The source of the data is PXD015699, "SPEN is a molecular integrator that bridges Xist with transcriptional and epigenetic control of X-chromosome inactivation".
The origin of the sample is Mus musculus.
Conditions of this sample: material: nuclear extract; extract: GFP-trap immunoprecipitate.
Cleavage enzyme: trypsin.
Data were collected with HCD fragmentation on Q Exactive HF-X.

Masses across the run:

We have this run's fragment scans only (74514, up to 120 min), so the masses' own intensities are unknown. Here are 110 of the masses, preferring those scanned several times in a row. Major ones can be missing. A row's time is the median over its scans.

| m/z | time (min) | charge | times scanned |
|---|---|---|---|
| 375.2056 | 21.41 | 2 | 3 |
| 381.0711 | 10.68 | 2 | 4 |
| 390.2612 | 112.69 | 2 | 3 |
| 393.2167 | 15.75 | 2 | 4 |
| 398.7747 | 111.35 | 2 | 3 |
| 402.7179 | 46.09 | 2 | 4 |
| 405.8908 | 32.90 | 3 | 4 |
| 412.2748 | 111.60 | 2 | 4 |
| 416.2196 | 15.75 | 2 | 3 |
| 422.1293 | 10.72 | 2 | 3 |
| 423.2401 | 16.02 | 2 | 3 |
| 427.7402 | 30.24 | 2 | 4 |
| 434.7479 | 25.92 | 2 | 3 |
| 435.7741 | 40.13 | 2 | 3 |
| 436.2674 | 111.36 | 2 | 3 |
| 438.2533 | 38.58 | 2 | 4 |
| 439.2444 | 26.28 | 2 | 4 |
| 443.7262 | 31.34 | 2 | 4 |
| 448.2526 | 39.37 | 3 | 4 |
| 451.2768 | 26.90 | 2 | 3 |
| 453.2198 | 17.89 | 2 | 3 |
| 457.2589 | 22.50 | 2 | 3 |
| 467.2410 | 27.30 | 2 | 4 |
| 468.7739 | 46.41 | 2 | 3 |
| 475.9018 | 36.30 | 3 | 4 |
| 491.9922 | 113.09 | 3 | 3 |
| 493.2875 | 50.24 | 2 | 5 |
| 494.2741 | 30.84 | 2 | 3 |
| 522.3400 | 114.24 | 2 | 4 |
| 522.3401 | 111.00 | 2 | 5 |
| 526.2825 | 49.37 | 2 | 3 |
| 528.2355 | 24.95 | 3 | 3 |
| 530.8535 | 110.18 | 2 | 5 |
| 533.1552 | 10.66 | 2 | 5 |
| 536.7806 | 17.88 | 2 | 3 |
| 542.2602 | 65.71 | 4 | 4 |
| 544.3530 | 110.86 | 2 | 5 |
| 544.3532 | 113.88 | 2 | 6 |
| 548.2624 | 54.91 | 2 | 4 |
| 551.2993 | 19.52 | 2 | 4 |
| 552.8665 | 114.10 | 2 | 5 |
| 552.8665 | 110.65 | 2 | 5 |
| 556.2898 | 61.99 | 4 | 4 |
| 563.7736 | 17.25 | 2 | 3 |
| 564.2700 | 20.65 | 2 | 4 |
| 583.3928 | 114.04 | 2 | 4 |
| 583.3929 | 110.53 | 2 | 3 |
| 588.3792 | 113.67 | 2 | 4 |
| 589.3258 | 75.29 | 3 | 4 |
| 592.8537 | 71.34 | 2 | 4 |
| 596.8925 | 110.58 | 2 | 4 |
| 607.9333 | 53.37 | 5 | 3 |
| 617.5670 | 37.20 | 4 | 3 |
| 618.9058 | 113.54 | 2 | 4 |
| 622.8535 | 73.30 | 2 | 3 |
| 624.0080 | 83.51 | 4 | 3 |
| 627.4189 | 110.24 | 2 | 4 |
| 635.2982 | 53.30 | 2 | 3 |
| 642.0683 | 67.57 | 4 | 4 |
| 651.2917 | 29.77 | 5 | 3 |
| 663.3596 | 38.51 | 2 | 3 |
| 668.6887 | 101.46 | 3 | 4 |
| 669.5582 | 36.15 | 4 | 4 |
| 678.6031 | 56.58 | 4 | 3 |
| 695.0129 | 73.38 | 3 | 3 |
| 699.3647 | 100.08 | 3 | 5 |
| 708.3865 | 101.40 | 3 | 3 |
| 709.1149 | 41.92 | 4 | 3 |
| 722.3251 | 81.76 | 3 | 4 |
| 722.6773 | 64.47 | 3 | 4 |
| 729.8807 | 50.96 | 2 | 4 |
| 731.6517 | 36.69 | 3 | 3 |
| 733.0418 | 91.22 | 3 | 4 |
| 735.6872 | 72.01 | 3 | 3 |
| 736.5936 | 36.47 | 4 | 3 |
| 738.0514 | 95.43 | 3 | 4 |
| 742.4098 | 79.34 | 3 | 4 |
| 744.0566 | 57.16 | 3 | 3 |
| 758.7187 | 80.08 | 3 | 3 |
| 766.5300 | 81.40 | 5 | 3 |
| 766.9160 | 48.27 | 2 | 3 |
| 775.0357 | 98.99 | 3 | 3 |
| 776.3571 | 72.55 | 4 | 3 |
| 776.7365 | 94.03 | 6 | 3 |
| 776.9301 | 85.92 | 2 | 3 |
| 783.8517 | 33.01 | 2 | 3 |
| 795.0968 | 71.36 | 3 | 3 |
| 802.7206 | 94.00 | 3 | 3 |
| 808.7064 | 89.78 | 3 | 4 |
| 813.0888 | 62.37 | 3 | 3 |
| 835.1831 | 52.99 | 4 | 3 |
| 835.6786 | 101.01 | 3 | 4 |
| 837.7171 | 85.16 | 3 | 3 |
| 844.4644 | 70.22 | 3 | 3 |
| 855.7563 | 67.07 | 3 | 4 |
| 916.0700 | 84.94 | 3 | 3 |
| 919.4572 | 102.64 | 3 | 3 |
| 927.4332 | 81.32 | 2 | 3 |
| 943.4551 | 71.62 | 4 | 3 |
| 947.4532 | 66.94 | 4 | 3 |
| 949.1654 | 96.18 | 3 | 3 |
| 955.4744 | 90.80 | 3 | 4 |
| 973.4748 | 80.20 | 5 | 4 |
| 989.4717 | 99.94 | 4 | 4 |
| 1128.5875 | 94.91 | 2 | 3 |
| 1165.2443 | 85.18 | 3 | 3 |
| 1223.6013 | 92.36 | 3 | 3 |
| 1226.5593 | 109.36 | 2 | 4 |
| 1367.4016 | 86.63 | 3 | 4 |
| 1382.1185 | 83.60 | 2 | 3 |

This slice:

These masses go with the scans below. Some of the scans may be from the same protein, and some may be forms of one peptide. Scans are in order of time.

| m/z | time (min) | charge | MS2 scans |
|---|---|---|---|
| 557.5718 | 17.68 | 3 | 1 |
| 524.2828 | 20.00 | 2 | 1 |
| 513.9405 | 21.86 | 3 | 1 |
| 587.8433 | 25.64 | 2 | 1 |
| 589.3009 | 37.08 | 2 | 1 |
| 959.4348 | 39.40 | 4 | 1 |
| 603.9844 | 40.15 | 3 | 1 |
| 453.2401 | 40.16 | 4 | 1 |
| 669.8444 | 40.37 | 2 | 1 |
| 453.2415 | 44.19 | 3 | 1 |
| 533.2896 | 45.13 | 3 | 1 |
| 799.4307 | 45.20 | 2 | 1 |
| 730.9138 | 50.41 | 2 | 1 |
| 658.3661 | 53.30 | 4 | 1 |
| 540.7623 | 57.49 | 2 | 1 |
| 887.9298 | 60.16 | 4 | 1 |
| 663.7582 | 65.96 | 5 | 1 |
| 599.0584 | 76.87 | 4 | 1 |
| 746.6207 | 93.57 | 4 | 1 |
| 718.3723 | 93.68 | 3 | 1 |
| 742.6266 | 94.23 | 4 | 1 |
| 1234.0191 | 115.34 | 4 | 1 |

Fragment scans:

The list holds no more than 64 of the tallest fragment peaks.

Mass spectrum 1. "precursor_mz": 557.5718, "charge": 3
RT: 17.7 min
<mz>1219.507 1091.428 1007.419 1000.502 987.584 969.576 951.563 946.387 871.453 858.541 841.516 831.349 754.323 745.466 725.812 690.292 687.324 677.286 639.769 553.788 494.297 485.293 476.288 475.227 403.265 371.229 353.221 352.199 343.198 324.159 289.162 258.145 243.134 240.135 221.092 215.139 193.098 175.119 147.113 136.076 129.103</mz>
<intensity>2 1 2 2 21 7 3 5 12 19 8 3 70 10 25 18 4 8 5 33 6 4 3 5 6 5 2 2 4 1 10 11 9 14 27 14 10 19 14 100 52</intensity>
Putative peptide: YGATDRSQDDSGENR (99%)
From: RNA-binding protein 10 (Rbm10, Q99KG3)
Matched peaks: 175.119 (y1) | 289.162 (y2) | 475.227 (y4) | 677.286 (y6) | 639.769 (y11 2+) | 690.292 (y12 2+) | 725.812 (y13 2+) | 754.323 (y14 2+) | 221.092 (b2) | 193.098 (a2) | 136.076 (immonium Y)
Likely co-fragmented peptide: KELTQIKQK, 2+, precursor 558.34. Ions: 147.113 (y1) | 258.145 (b2) | 371.229 (b3) | 403.265 (y3) | 841.516 (b7) | 858.541 (y7) | 969.576 (b8) | 987.584 (y8)

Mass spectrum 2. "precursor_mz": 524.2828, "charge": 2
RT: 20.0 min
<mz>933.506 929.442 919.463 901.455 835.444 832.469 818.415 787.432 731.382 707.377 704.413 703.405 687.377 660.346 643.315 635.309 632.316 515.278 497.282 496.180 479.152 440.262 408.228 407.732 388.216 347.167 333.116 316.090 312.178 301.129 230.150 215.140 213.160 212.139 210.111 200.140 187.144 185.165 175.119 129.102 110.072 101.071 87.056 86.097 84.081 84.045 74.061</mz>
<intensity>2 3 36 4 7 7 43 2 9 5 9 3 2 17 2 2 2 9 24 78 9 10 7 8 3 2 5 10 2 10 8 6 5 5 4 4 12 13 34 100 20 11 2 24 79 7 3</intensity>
Putative peptide: KTSAYGPPAR (99%)
From: WW domain-binding protein 11 (Wbp11, Q923D5)
Matched peaks: 175.119 (y1) | 440.262 (y4) | 497.282 (y5) | 660.346 (y6) | 731.382 (y7) | 818.415 (y8) | 919.463 (y9) | 230.150 (b2) | 388.216 (b4) | 643.315 (y6-NH3) | 901.455 (y9-H2O) | 212.139 (b2-H2O) | 515.278 (prec-H2O 2+) | 74.061 (immonium T) | 84.081 (immonium K-NH3)

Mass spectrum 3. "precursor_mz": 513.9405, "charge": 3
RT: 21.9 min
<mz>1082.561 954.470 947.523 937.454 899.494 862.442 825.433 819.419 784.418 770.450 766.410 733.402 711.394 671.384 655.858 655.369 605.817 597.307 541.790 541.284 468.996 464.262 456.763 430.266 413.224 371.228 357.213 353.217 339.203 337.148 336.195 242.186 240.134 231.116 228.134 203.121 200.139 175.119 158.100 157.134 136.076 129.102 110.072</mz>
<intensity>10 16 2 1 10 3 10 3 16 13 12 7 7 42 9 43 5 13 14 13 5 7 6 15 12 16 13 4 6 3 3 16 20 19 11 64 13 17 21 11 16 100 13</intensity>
Putative peptide: MVVQKENGLQHTR (99%)
From: Plakophilin-2 (Pkp2, Q9CQ73)
Matched peaks: 175.119 (y1) | 413.224 (y3) | 541.284 (y4) | 711.394 (y6) | 825.433 (y7) | 954.470 (y8) | 1082.561 (y9) | 541.790 (y9 2+) | 605.817 (y10 2+) | 231.116 (b2) | 937.454 (y8-NH3) | 597.307 (y10-NH3 2+) | 203.121 (a2) | 110.072 (immonium H)

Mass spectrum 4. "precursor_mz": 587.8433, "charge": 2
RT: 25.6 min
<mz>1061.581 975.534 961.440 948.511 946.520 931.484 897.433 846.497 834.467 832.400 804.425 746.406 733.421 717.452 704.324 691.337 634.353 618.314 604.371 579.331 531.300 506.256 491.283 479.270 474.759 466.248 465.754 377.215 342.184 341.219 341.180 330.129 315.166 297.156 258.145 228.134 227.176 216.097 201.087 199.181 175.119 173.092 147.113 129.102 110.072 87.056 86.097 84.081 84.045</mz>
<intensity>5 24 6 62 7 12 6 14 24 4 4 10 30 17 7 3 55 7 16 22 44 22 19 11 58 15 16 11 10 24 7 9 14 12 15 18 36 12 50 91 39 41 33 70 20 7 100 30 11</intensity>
Putative peptide: LLNTVKETTR (99%)
From: Kinesin-like protein KIF11 (Kif11, Q6P9P6)
Matched peaks: 175.119 (y1) | 377.215 (y3) | 506.256 (y4) | 634.353 (y5) | 733.421 (y6) | 834.467 (y7) | 948.511 (y8) | 474.759 (y8 2+) | 531.300 (y9 2+) | 227.176 (b2) | 341.219 (b3) | 931.484 (y8-NH3) | 465.754 (y8-H2O 2+) | 466.248 (y8-NH3 2+) | 199.181 (a2) | 579.331 (prec-NH3 2+) | 216.097 (internal NT) | 228.134 (internal LN) | 258.145 (internal KE) | 297.156 (internal NTV-H2O) | 315.166 (internal NTV) | 84.045 (immonium E-H2O) | 84.081 (immonium K-NH3) | 86.097 (immonium L/I) | 87.056 (immonium N)

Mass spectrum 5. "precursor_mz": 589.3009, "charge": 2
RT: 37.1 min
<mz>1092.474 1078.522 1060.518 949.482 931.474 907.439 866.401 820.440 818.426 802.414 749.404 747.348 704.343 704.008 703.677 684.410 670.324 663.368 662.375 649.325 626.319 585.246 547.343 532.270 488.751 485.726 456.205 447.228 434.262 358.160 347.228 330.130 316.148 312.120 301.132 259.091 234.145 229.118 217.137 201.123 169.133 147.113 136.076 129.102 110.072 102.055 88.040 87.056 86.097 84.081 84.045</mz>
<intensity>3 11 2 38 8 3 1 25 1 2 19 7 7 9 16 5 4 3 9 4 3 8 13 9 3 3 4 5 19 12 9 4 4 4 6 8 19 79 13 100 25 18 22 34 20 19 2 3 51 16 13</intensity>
Putative peptide: VEEASDLSISK (99%)
From: Kinesin-like protein KIF11 (Kif11, Q6P9P6)
Matched peaks: 147.113 (y1) | 234.145 (y2) | 347.228 (y3) | 434.262 (y4) | 547.343 (y5) | 662.375 (y6) | 749.404 (y7) | 820.440 (y8) | 949.482 (y9) | 1078.522 (y10) | 229.118 (b2) | 358.160 (b3) | 129.102 (y1-H2O) | 931.474 (y9-H2O) | 1060.518 (y10-H2O) | 201.123 (a2) | 259.091 (internal EE) | 312.120 (internal EEA-H2O) | 316.148 (internal SDL) | 330.130 (internal EEA) | 84.045 (immonium E-H2O) | 84.081 (immonium K-NH3) | 86.097 (immonium L/I) | 88.040 (immonium D) | 102.055 (immonium E)

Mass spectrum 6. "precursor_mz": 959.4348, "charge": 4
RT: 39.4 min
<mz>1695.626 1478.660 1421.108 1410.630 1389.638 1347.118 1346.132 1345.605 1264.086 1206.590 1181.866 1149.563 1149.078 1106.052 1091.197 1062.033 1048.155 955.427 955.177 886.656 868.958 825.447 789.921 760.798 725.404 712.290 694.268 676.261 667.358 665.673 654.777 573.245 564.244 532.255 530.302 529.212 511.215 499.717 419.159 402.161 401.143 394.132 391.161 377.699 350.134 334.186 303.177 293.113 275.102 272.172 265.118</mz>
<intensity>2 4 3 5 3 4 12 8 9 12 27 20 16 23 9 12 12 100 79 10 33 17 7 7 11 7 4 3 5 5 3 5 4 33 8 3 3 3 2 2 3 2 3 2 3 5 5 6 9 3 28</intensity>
Putative peptide: EYGSQEGKHEYDDSSEEQSAEIRGQLQSHGVQAR (90%)
From: a variant or close relative of RNA-binding protein 10 (Rbm10, Q99KG3)
Matched peaks: 530.302 (y5) | 667.358 (y6) | 334.186 (y6 2+) | 377.699 (y7 2+) | 725.404 (y13 2+) | 789.921 (y14 2+) | 825.447 (y15 2+) | 868.958 (y16 2+) | 1062.033 (y19 2+) | 1149.078 (y21 2+) | 1206.590 (y22 2+) | 1264.086 (y23 2+) | 1345.605 (y24 2+) | 1478.660 (y26 2+) | 293.113 (b2) | 350.134 (b3) | 694.268 (b6) | 573.245 (b10 2+) | 654.777 (b11 2+) | 712.290 (b12 2+) | 275.102 (b2-H2O) | 419.159 (b4-H2O) | 676.261 (b6-H2O) | 499.717 (b9-H2O 2+) | 564.244 (b10-H2O 2+) | 760.798 (b13-H2O 2+) | 1695.626 (b15-NH3) | 265.118 (a2) | 955.177 (prec-NH3 4+) | 402.161 (internal GSQE) | 955.427 (prec-NH3 4+ isotope)

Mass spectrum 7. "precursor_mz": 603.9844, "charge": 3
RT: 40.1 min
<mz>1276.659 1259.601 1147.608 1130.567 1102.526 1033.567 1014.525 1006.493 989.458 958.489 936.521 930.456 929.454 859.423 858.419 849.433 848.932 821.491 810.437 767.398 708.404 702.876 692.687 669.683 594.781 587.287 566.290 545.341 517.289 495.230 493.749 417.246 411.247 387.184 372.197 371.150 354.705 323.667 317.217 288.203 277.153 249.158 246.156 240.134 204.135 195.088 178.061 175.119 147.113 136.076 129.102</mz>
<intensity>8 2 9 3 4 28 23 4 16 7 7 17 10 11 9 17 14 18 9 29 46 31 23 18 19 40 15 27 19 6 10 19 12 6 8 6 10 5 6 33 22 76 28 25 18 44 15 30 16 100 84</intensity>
Putative peptide: LYEKENPDIYKELR (99%)
From: WW domain-binding protein 11 (Wbp11, Q923D5)
Matched peaks: 175.119 (y1) | 288.203 (y2) | 417.246 (y3) | 545.341 (y4) | 708.404 (y5) | 354.705 (y5 2+) | 821.491 (y6) | 411.247 (y6 2+) | 936.521 (y7) | 1033.567 (y8) | 517.289 (y8 2+) | 1147.608 (y9) | 1276.659 (y10) | 702.876 (y11 2+) | 767.398 (y12 2+) | 848.932 (y13 2+) | 566.290 (y13 3+) | 277.153 (b2) | 989.458 (b8) | 495.230 (b8 2+) | 249.158 (a2) | 136.076 (immonium Y) | 849.433 (y13 2+ isotope)

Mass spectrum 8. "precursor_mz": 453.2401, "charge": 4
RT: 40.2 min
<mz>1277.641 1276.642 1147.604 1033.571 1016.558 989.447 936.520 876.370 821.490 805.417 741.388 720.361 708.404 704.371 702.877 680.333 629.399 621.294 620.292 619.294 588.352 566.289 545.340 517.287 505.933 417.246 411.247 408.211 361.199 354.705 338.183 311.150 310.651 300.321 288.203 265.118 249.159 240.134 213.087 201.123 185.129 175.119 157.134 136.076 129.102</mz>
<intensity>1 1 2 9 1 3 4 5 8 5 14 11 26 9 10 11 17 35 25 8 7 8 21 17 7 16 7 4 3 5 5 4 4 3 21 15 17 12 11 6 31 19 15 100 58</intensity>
The same neutral mass as scan 7, at another charge and at about the same time. Recurring here: scan 7's y6 2+, y7, y8, y8 2+, y9, y10, y11 2+ and y13 3+.
Putative peptide: LYEKENPDIYKELR (99%)
From: WW domain-binding protein 11 (Wbp11, Q923D5)
Matched peaks: 175.119 (y1) | 288.203 (y2) | 417.246 (y3) | 545.340 (y4) | 708.404 (y5) | 354.705 (y5 2+) | 821.490 (y6) | 411.247 (y6 2+) | 936.520 (y7) | 1033.571 (y8) | 517.287 (y8 2+) | 1147.604 (y9) | 1276.642 (y10) | 702.877 (y11 2+) | 566.289 (y13 3+) | 249.159 (a2) | 213.087 (internal PD) | 136.076 (immonium Y) | 1277.641 (y10 isotope)

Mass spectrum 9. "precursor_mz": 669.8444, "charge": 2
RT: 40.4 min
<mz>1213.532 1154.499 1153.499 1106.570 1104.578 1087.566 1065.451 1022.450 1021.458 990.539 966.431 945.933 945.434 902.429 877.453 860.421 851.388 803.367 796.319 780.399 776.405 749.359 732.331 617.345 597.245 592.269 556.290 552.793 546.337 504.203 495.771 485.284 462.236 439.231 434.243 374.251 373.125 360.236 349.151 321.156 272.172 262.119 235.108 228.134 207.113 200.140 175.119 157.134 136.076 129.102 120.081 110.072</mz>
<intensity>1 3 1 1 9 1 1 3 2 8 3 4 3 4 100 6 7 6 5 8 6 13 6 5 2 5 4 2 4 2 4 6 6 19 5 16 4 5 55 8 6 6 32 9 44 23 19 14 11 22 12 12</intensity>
Putative peptide: SFNLPYQDARK (99%)
From: ATP-binding cassette sub-family F member 1 (Abcf1, Q6P542)
Matched peaks: 374.251 (y3) | 780.399 (y6) | 877.453 (y7) | 439.231 (y7 2+) | 990.539 (y8) | 495.771 (y8 2+) | 1104.578 (y9) | 552.793 (y9 2+) | 235.108 (b2) | 349.151 (b3) | 462.236 (b4) | 129.102 (y1-H2O) | 860.421 (y7-NH3) | 207.113 (a2) | 321.156 (a3) | 434.243 (a4) | 200.140 (internal NL-CO) | 228.134 (internal NL) | 262.119 (internal FN) | 120.081 (immonium F) | 136.076 (immonium Y)

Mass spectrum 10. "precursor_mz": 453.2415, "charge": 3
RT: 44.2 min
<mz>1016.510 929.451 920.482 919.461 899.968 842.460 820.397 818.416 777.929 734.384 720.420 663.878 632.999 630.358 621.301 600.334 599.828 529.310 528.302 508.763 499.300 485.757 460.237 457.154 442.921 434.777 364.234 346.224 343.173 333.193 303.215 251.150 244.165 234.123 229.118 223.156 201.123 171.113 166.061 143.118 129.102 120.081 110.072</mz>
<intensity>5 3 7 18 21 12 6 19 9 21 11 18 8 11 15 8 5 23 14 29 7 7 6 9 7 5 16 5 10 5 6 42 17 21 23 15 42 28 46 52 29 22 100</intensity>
Putative peptide: LDIPTGMTPERK (99%)
From: Kinesin-like protein KIF11 (Kif11, Q6P9P6)
Matched peaks: 303.215 (y2) | 529.310 (y4) | 630.358 (y5) | 818.416 (y7) | 919.461 (y8) | 460.237 (y8 2+) | 1016.510 (y9) | 508.763 (y9 2+) | 229.118 (b2) | 129.102 (y1-H2O) | 201.123 (a2)

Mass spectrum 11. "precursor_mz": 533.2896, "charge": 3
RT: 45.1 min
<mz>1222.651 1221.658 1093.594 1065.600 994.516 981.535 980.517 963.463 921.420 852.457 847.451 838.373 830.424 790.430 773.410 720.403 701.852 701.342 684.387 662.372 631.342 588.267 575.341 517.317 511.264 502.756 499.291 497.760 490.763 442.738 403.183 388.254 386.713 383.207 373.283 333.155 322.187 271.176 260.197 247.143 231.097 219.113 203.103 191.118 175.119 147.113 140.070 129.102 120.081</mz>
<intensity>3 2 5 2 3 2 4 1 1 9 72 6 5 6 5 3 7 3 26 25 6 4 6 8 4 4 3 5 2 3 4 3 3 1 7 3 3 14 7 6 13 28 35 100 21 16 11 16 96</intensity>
Putative peptide: TEPREQLLDQLQK (90%)
From: Kinesin-like protein KIF11 (Kif11, Q6P9P6)
Matched peaks: 147.113 (y1) | 388.254 (y3) | 631.342 (y5) | 684.387 (y11 2+) | 231.097 (b2) | 129.102 (y1-H2O) | 499.291 (y4-NH3) | 203.103 (a2)

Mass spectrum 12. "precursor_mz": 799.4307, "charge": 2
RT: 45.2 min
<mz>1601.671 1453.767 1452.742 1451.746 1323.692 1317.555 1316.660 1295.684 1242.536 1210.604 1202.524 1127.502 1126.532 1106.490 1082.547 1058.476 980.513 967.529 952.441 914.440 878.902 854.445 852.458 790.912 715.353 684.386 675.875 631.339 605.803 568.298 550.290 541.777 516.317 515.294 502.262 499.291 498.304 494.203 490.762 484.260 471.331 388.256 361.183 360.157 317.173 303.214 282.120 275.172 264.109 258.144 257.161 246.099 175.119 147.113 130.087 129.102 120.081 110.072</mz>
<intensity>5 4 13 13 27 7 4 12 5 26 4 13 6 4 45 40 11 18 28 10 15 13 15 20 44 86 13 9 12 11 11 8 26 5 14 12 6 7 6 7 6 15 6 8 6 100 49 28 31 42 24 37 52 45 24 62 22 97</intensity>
Same neutral mass as scan 11, at another charge and at about the same time. The peaks in common include that scan's y1, y3, y5 and y11 2+.
Putative peptide: TEPREQLLDQLQK (99%)
From: Kinesin-like protein KIF11 (Kif11, Q6P9P6)
Matched peaks: 147.113 (y1) | 275.172 (y2) | 388.256 (y3) | 516.317 (y4) | 631.339 (y5) | 684.386 (y11 2+) | 484.260 (b4) | 854.445 (b7) | 967.529 (b8) | 1082.547 (b9) | 541.777 (b9 2+) | 1210.604 (b10) | 605.803 (b10 2+) | 1323.692 (b11) | 1451.746 (b12) | 129.102 (y1-H2O) | 130.087 (y1-NH3) | 257.161 (y2-H2O) | 258.144 (y2-NH3) | 498.304 (y4-H2O) | 499.291 (y4-NH3) | 675.875 (y11-NH3 2+) | 790.912 (prec-NH3 2+) | 1452.742 (b12 isotope)

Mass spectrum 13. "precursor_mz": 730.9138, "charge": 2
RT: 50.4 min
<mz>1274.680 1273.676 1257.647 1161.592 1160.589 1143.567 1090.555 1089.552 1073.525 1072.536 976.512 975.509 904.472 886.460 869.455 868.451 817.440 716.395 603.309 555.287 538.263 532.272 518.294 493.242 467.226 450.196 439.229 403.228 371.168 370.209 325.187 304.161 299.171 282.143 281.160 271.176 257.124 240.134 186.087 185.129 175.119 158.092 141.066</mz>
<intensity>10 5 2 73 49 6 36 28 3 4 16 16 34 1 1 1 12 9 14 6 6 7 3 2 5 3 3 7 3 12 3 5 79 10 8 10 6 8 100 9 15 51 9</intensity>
Putative peptide: not identified
A peptide near this m/z would explain some peaks: NAIANASTLAEVER, 2+, precursor 729.88. Ions: 175.119 (y1) | 186.087 (b2) | 299.171 (b3) | 304.161 (y2) | 370.209 (b4) | 403.228 (y3) | 532.272 (y4) | 555.287 (b6) | 603.309 (y5) | 716.395 (y6) | 817.440 (y7) | 904.472 (y8) | 975.509 (y9) | 1089.552 (y10) | 1160.589 (y11) | 1273.676 (y12)

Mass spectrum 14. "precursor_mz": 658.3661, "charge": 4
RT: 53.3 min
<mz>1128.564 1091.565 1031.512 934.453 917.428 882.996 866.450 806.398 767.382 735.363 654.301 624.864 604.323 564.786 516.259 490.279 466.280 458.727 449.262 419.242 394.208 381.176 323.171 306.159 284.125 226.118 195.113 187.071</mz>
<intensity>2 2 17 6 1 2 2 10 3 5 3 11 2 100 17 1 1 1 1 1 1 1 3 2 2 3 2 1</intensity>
Putative peptide: LPPGRKPPGPPPGPPPPQVLQMYGR (90%)
From: WW domain-binding protein 11 (Wbp11, Q923D5)
Matched peaks: 654.301 (y5) | 767.382 (y6) | 866.450 (y7) | 1091.565 (y9) | 624.864 (b13 2+) | 449.262 (b14 3+) | 882.996 (b18 2+)
Likely co-fragmented peptide: ADPPQAMNALMR, 2+, precursor 657.82. Ions: 187.071 (b2) | 284.125 (b3) | 306.159 (y2) | 381.176 (b4) | 419.242 (y3) | 490.279 (y4) | 604.323 (y5) | 735.363 (y6) | 806.398 (y7) | 934.453 (y8) | 1031.512 (y9) | 1128.564 (y10)

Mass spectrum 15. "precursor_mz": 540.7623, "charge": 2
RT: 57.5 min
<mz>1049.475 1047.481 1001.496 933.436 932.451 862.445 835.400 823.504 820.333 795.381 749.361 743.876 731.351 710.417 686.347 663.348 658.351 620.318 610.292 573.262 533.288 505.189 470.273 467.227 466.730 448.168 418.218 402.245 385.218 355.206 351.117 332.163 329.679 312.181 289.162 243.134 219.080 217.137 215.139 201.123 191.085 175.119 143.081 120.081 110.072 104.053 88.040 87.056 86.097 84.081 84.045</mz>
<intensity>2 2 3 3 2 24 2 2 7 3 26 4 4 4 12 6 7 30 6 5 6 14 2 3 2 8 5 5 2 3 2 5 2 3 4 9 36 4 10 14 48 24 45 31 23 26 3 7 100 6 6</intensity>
Putative peptide: SMLESMLNR (99%)
From: Zinc finger MYM-type protein 3 (Zmym3, Q9JLM4)
Matched peaks: 175.119 (y1) | 289.162 (y2) | 402.245 (y3) | 533.288 (y4) | 620.318 (y5) | 749.361 (y6) | 862.445 (y7) | 219.080 (b2) | 332.163 (b3) | 385.218 (y3-NH3) | 731.351 (y6-H2O) | 191.085 (a2) | 215.139 (internal LE-CO) | 243.134 (internal LE) | 84.045 (immonium E-H2O) | 86.097 (immonium L/I) | 87.056 (immonium N) | 104.053 (immonium M)

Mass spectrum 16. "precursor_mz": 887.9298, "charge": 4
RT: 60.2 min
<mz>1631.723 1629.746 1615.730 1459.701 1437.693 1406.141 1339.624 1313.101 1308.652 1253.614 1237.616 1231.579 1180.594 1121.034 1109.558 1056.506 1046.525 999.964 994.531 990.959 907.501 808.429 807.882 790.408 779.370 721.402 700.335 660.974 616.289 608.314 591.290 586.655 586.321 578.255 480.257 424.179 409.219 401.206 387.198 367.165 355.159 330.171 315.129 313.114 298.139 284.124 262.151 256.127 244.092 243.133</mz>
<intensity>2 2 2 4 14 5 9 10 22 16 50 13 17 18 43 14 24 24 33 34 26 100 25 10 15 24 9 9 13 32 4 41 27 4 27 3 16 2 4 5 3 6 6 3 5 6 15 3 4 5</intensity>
Putative peptide: NSKGPGMTGTKGDPAGTGPEASLEAGADSVSLQAFSR (99%)
From: RNA-binding protein 10 (Rbm10, Q99KG3)
Matched peaks: 262.151 (y2) | 409.219 (y3) | 480.257 (y4) | 608.314 (y5) | 721.402 (y6) | 808.429 (y7) | 907.501 (y8) | 994.531 (y9) | 1109.558 (y10) | 1180.594 (y11) | 1237.616 (y12) | 1308.652 (y13) | 1437.693 (y14) | 387.198 (b4) | 1231.579 (b13) | 616.289 (b13 2+) | 700.335 (b15 2+) | 779.370 (b17 2+) | 807.882 (b18 2+) | 999.964 (b22 2+) | 1056.506 (b23 2+) | 1121.034 (b24 2+) | 591.290 (y5-NH3) | 990.959 (b22-H2O 2+) | 1313.101 (b29-NH3 2+) | 1406.141 (b31-NH3 2+) | 243.133 (internal LE) | 244.092 (internal GAD) | 256.127 (internal TGP) | 284.124 (internal DPA) | 298.139 (internal PEA) | 315.129 (internal AGAD) | 355.159 (internal GPEA)

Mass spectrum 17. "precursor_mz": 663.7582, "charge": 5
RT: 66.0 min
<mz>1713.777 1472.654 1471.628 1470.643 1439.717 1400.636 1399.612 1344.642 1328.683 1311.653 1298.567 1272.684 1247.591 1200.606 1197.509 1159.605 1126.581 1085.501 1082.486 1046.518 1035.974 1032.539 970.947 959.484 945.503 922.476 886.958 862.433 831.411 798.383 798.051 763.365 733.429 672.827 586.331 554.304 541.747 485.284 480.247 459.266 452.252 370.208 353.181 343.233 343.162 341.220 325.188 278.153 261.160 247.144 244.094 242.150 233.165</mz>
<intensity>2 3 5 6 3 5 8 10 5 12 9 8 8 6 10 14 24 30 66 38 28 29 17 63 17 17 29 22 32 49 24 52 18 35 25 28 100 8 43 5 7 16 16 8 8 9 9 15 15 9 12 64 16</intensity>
Putative peptide: unidentified
A peptide near this m/z would explain some peaks: FANEEKLLSPVQDLEMK, 3+, precursor 664.34. Ions: 278.153 (y2) | 763.365 (y6) | 862.433 (y7) | 945.503 (b8) | 959.484 (y8) | 1032.539 (b9) | 1046.518 (y9) | 1159.605 (y10) | 1272.684 (y11)

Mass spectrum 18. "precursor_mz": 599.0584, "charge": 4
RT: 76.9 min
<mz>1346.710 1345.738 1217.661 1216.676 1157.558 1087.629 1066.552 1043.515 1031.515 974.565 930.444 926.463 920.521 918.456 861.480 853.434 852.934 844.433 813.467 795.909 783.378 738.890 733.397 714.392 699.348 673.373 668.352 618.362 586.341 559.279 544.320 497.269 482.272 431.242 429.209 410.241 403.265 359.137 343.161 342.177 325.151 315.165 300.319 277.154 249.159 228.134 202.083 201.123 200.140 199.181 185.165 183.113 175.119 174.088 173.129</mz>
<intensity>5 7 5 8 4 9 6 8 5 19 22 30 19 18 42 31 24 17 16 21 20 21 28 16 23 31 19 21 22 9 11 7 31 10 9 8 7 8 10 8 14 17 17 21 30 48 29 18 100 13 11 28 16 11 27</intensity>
Putative peptide: NLNSLFNNMEELIKDGSAKQK (99%)
From: Kinesin-like protein KIF11 (Kif11, Q6P9P6)
Matched peaks: 403.265 (y3) | 618.362 (y6) | 733.397 (y7) | 861.480 (y8) | 431.242 (y8 2+) | 974.565 (y9) | 1087.629 (y10) | 544.320 (y10 2+) | 1216.676 (y11) | 1345.738 (y12) | 673.373 (y12 2+) | 738.890 (y13 2+) | 795.909 (y14 2+) | 852.934 (y15 2+) | 926.463 (y16 2+) | 228.134 (b2) | 342.177 (b3) | 429.209 (b4) | 844.433 (y15-NH3 2+) | 325.151 (b3-NH3) | 200.140 (a2) | 173.129 (internal SL-CO) | 174.088 (internal NS-CO) | 183.113 (internal SL-H2O) | 201.123 (internal SL) | 202.083 (internal NS) | 315.165 (internal LNS) | 853.434 (y15 2+ isotope)

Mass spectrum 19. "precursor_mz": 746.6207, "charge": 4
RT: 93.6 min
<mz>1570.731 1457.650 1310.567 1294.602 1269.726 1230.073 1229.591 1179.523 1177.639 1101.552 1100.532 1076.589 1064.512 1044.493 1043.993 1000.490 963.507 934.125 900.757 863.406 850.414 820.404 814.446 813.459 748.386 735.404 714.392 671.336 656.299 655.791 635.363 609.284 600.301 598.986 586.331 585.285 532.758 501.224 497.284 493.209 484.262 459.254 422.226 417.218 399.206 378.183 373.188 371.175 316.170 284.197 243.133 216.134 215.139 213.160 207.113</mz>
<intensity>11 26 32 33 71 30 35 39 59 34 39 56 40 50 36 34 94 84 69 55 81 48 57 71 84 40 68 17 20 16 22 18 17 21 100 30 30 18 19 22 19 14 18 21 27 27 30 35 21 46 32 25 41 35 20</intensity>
Putative peptide: IAVLEEELSKATELFMDSKNELDQCK (90%)
From: Kinesin-like protein KIF11 (Kif11, Q6P9P6)
Matched peaks: 378.183 (y3) | 493.209 (y4) | 1064.512 (y9) | 532.758 (y9 2+) | 1179.523 (y10) | 1310.567 (y11) | 655.791 (y11 2+) | 1457.650 (y12) | 1570.731 (y13) | 1000.490 (y17 2+) | 1043.993 (y18 2+) | 1100.532 (y19 2+) | 1229.591 (y21 2+) | 900.757 (y23 3+) | 284.197 (b3) | 501.224 (internal LEEE) | 1044.493 (y18 2+ isotope)

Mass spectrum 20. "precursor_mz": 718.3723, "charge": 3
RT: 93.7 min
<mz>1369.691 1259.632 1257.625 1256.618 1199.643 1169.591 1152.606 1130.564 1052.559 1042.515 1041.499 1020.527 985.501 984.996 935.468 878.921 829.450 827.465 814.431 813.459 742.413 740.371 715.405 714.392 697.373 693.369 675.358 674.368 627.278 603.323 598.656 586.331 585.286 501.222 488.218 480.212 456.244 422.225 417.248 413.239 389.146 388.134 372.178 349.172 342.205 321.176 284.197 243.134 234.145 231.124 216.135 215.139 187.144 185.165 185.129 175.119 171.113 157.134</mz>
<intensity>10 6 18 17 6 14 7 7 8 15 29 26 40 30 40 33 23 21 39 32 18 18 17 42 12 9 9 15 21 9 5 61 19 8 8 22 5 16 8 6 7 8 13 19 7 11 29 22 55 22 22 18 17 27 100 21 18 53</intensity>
Against scan 19, the neutral mass is about 830.36 Da lighter. Shared peaks include scan 19's b3. Shifted by that mass: that scan's y10 to 349.172 (y3 here), y11 to 480.212 (y4 here), y12 to 627.278 (y5 here), y13 to 740.371 (y6 here).
Putative peptide: IAVLEEELSKATELFMDSK (99%)
From: Kinesin-like protein KIF11 (Kif11, Q6P9P6)
Matched peaks: 234.145 (y2) | 349.172 (y3) | 480.212 (y4) | 627.278 (y5) | 740.371 (y6) | 1041.499 (y9) | 1169.591 (y10) | 1256.618 (y11) | 1369.691 (y12) | 878.921 (y15 2+) | 935.468 (y16 2+) | 984.996 (y17 2+) | 1020.527 (y18 2+) | 185.129 (b2) | 284.197 (b3) | 216.135 (y2-H2O) | 157.134 (a2) | 171.113 (internal AV) | 215.139 (internal LE-CO) | 243.134 (internal LE) | 342.205 (internal VLE) | 372.178 (internal LEE) | 388.134 (internal EEE) | 413.239 (internal AVLE) | 501.222 (internal LEEE) | 985.501 (y17 2+ isotope) | 1257.625 (y11 isotope)

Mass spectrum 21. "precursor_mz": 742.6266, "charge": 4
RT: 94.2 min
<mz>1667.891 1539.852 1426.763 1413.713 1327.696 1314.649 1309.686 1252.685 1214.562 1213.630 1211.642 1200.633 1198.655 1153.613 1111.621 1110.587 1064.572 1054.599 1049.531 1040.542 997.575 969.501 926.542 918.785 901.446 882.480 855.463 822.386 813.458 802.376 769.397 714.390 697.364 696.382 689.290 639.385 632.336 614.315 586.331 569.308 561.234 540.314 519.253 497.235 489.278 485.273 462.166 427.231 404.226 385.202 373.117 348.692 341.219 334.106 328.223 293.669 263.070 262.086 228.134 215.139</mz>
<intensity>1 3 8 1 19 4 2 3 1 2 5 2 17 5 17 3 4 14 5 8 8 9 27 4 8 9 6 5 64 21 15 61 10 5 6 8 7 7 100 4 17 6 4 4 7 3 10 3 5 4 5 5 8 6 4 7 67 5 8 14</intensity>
Putative peptide: TLLIVSHDQGFLDDVCTDIIHLDTQR (90%)
From: ATP-binding cassette sub-family F member 1 (Abcf1, Q6P542)
Matched peaks: 404.226 (y3) | 519.253 (y4) | 632.336 (y5) | 769.397 (y6) | 385.202 (y6 2+) | 882.480 (y7) | 1110.587 (y9) | 1314.649 (y11) | 1413.713 (y12) | 822.386 (y14 2+) | 1214.562 (y21 2+) | 215.139 (b2) | 328.223 (b3) | 1064.572 (b10) | 1211.642 (b11) | 489.278 (y8-H2O 2+)

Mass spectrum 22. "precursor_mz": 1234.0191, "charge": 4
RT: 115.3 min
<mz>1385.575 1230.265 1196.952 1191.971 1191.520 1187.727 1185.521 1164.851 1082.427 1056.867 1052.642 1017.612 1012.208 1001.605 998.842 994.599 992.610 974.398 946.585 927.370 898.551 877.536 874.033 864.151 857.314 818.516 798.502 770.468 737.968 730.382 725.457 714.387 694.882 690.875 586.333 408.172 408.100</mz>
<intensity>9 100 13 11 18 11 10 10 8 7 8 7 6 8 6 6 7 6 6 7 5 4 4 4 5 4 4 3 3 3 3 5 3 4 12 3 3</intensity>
Putative peptide: unassigned

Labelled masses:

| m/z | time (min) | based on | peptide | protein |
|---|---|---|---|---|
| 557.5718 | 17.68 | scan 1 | YGATDRSQDDSGENR | Rbm10 |
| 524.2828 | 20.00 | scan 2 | KTSAYGPPAR | Wbp11 |
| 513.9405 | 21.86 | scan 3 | MVVQKENGLQHTR | Pkp2 |
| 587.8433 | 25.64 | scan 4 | LLNTVKETTR | Kif11 |
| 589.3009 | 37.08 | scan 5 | VEEASDLSISK | Kif11 |
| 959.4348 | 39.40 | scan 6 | EYGSQEGKHEYDDSSEEQSAEIRGQLQSHGVQAR | a variant or close relative of Rbm10 |
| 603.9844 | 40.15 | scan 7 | LYEKENPDIYKELR | Wbp11 |
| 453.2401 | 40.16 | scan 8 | LYEKENPDIYKELR | Wbp11 |
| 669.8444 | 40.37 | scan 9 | SFNLPYQDARK | Abcf1 |
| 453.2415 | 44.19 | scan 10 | LDIPTGMTPERK | Kif11 |
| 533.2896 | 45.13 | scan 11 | TEPREQLLDQLQK | Kif11 |
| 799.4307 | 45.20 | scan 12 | TEPREQLLDQLQK | Kif11 |
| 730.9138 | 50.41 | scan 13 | unlabelled | - |
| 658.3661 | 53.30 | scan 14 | LPPGRKPPGPPPGPPPPQVLQMYGR | Wbp11 |
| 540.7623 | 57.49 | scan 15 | SMLESMLNR | Zmym3 |
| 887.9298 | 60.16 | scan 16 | NSKGPGMTGTKGDPAGTGPEASLEAGADSVSLQAFSR | Rbm10 |
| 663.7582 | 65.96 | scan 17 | unlabelled | - |
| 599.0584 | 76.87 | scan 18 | NLNSLFNNMEELIKDGSAKQK | Kif11 |
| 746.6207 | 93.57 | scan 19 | IAVLEEELSKATELFMDSKNELDQCK | Kif11 |
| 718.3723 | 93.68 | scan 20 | IAVLEEELSKATELFMDSK | Kif11 |
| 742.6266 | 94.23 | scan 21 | TLLIVSHDQGFLDDVCTDIIHLDTQR | Abcf1 |
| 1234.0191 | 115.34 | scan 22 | unlabelled | - |

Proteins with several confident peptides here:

- Scans 1, 6 and 16: 3 peptides of RNA-binding protein 10 (Rbm10, Q99KG3) or of its close relatives.
- Scans 2, 7, 8 and 14: 3 peptides of WW domain-binding protein 11 (Wbp11, Q923D5). These scans cover residues 95-108, 169-178 and 193-217 of its 641 residues.
- Scans 4, 5, 10, 11, 12, 18, 19 and 20: 7 peptides of Kinesin-like protein KIF11 (Kif11, Q6P9P6). These scans cover residues 425-450, 498-507, 536-556, 918-929, 940-952 and 1031-1041 of its 1052 residues.
- Scans 9 and 21: 2 peptides of ATP-binding cassette sub-family F member 1 (Abcf1, Q6P542). These scans cover residues 492-517 and 706-716 of its 837 residues.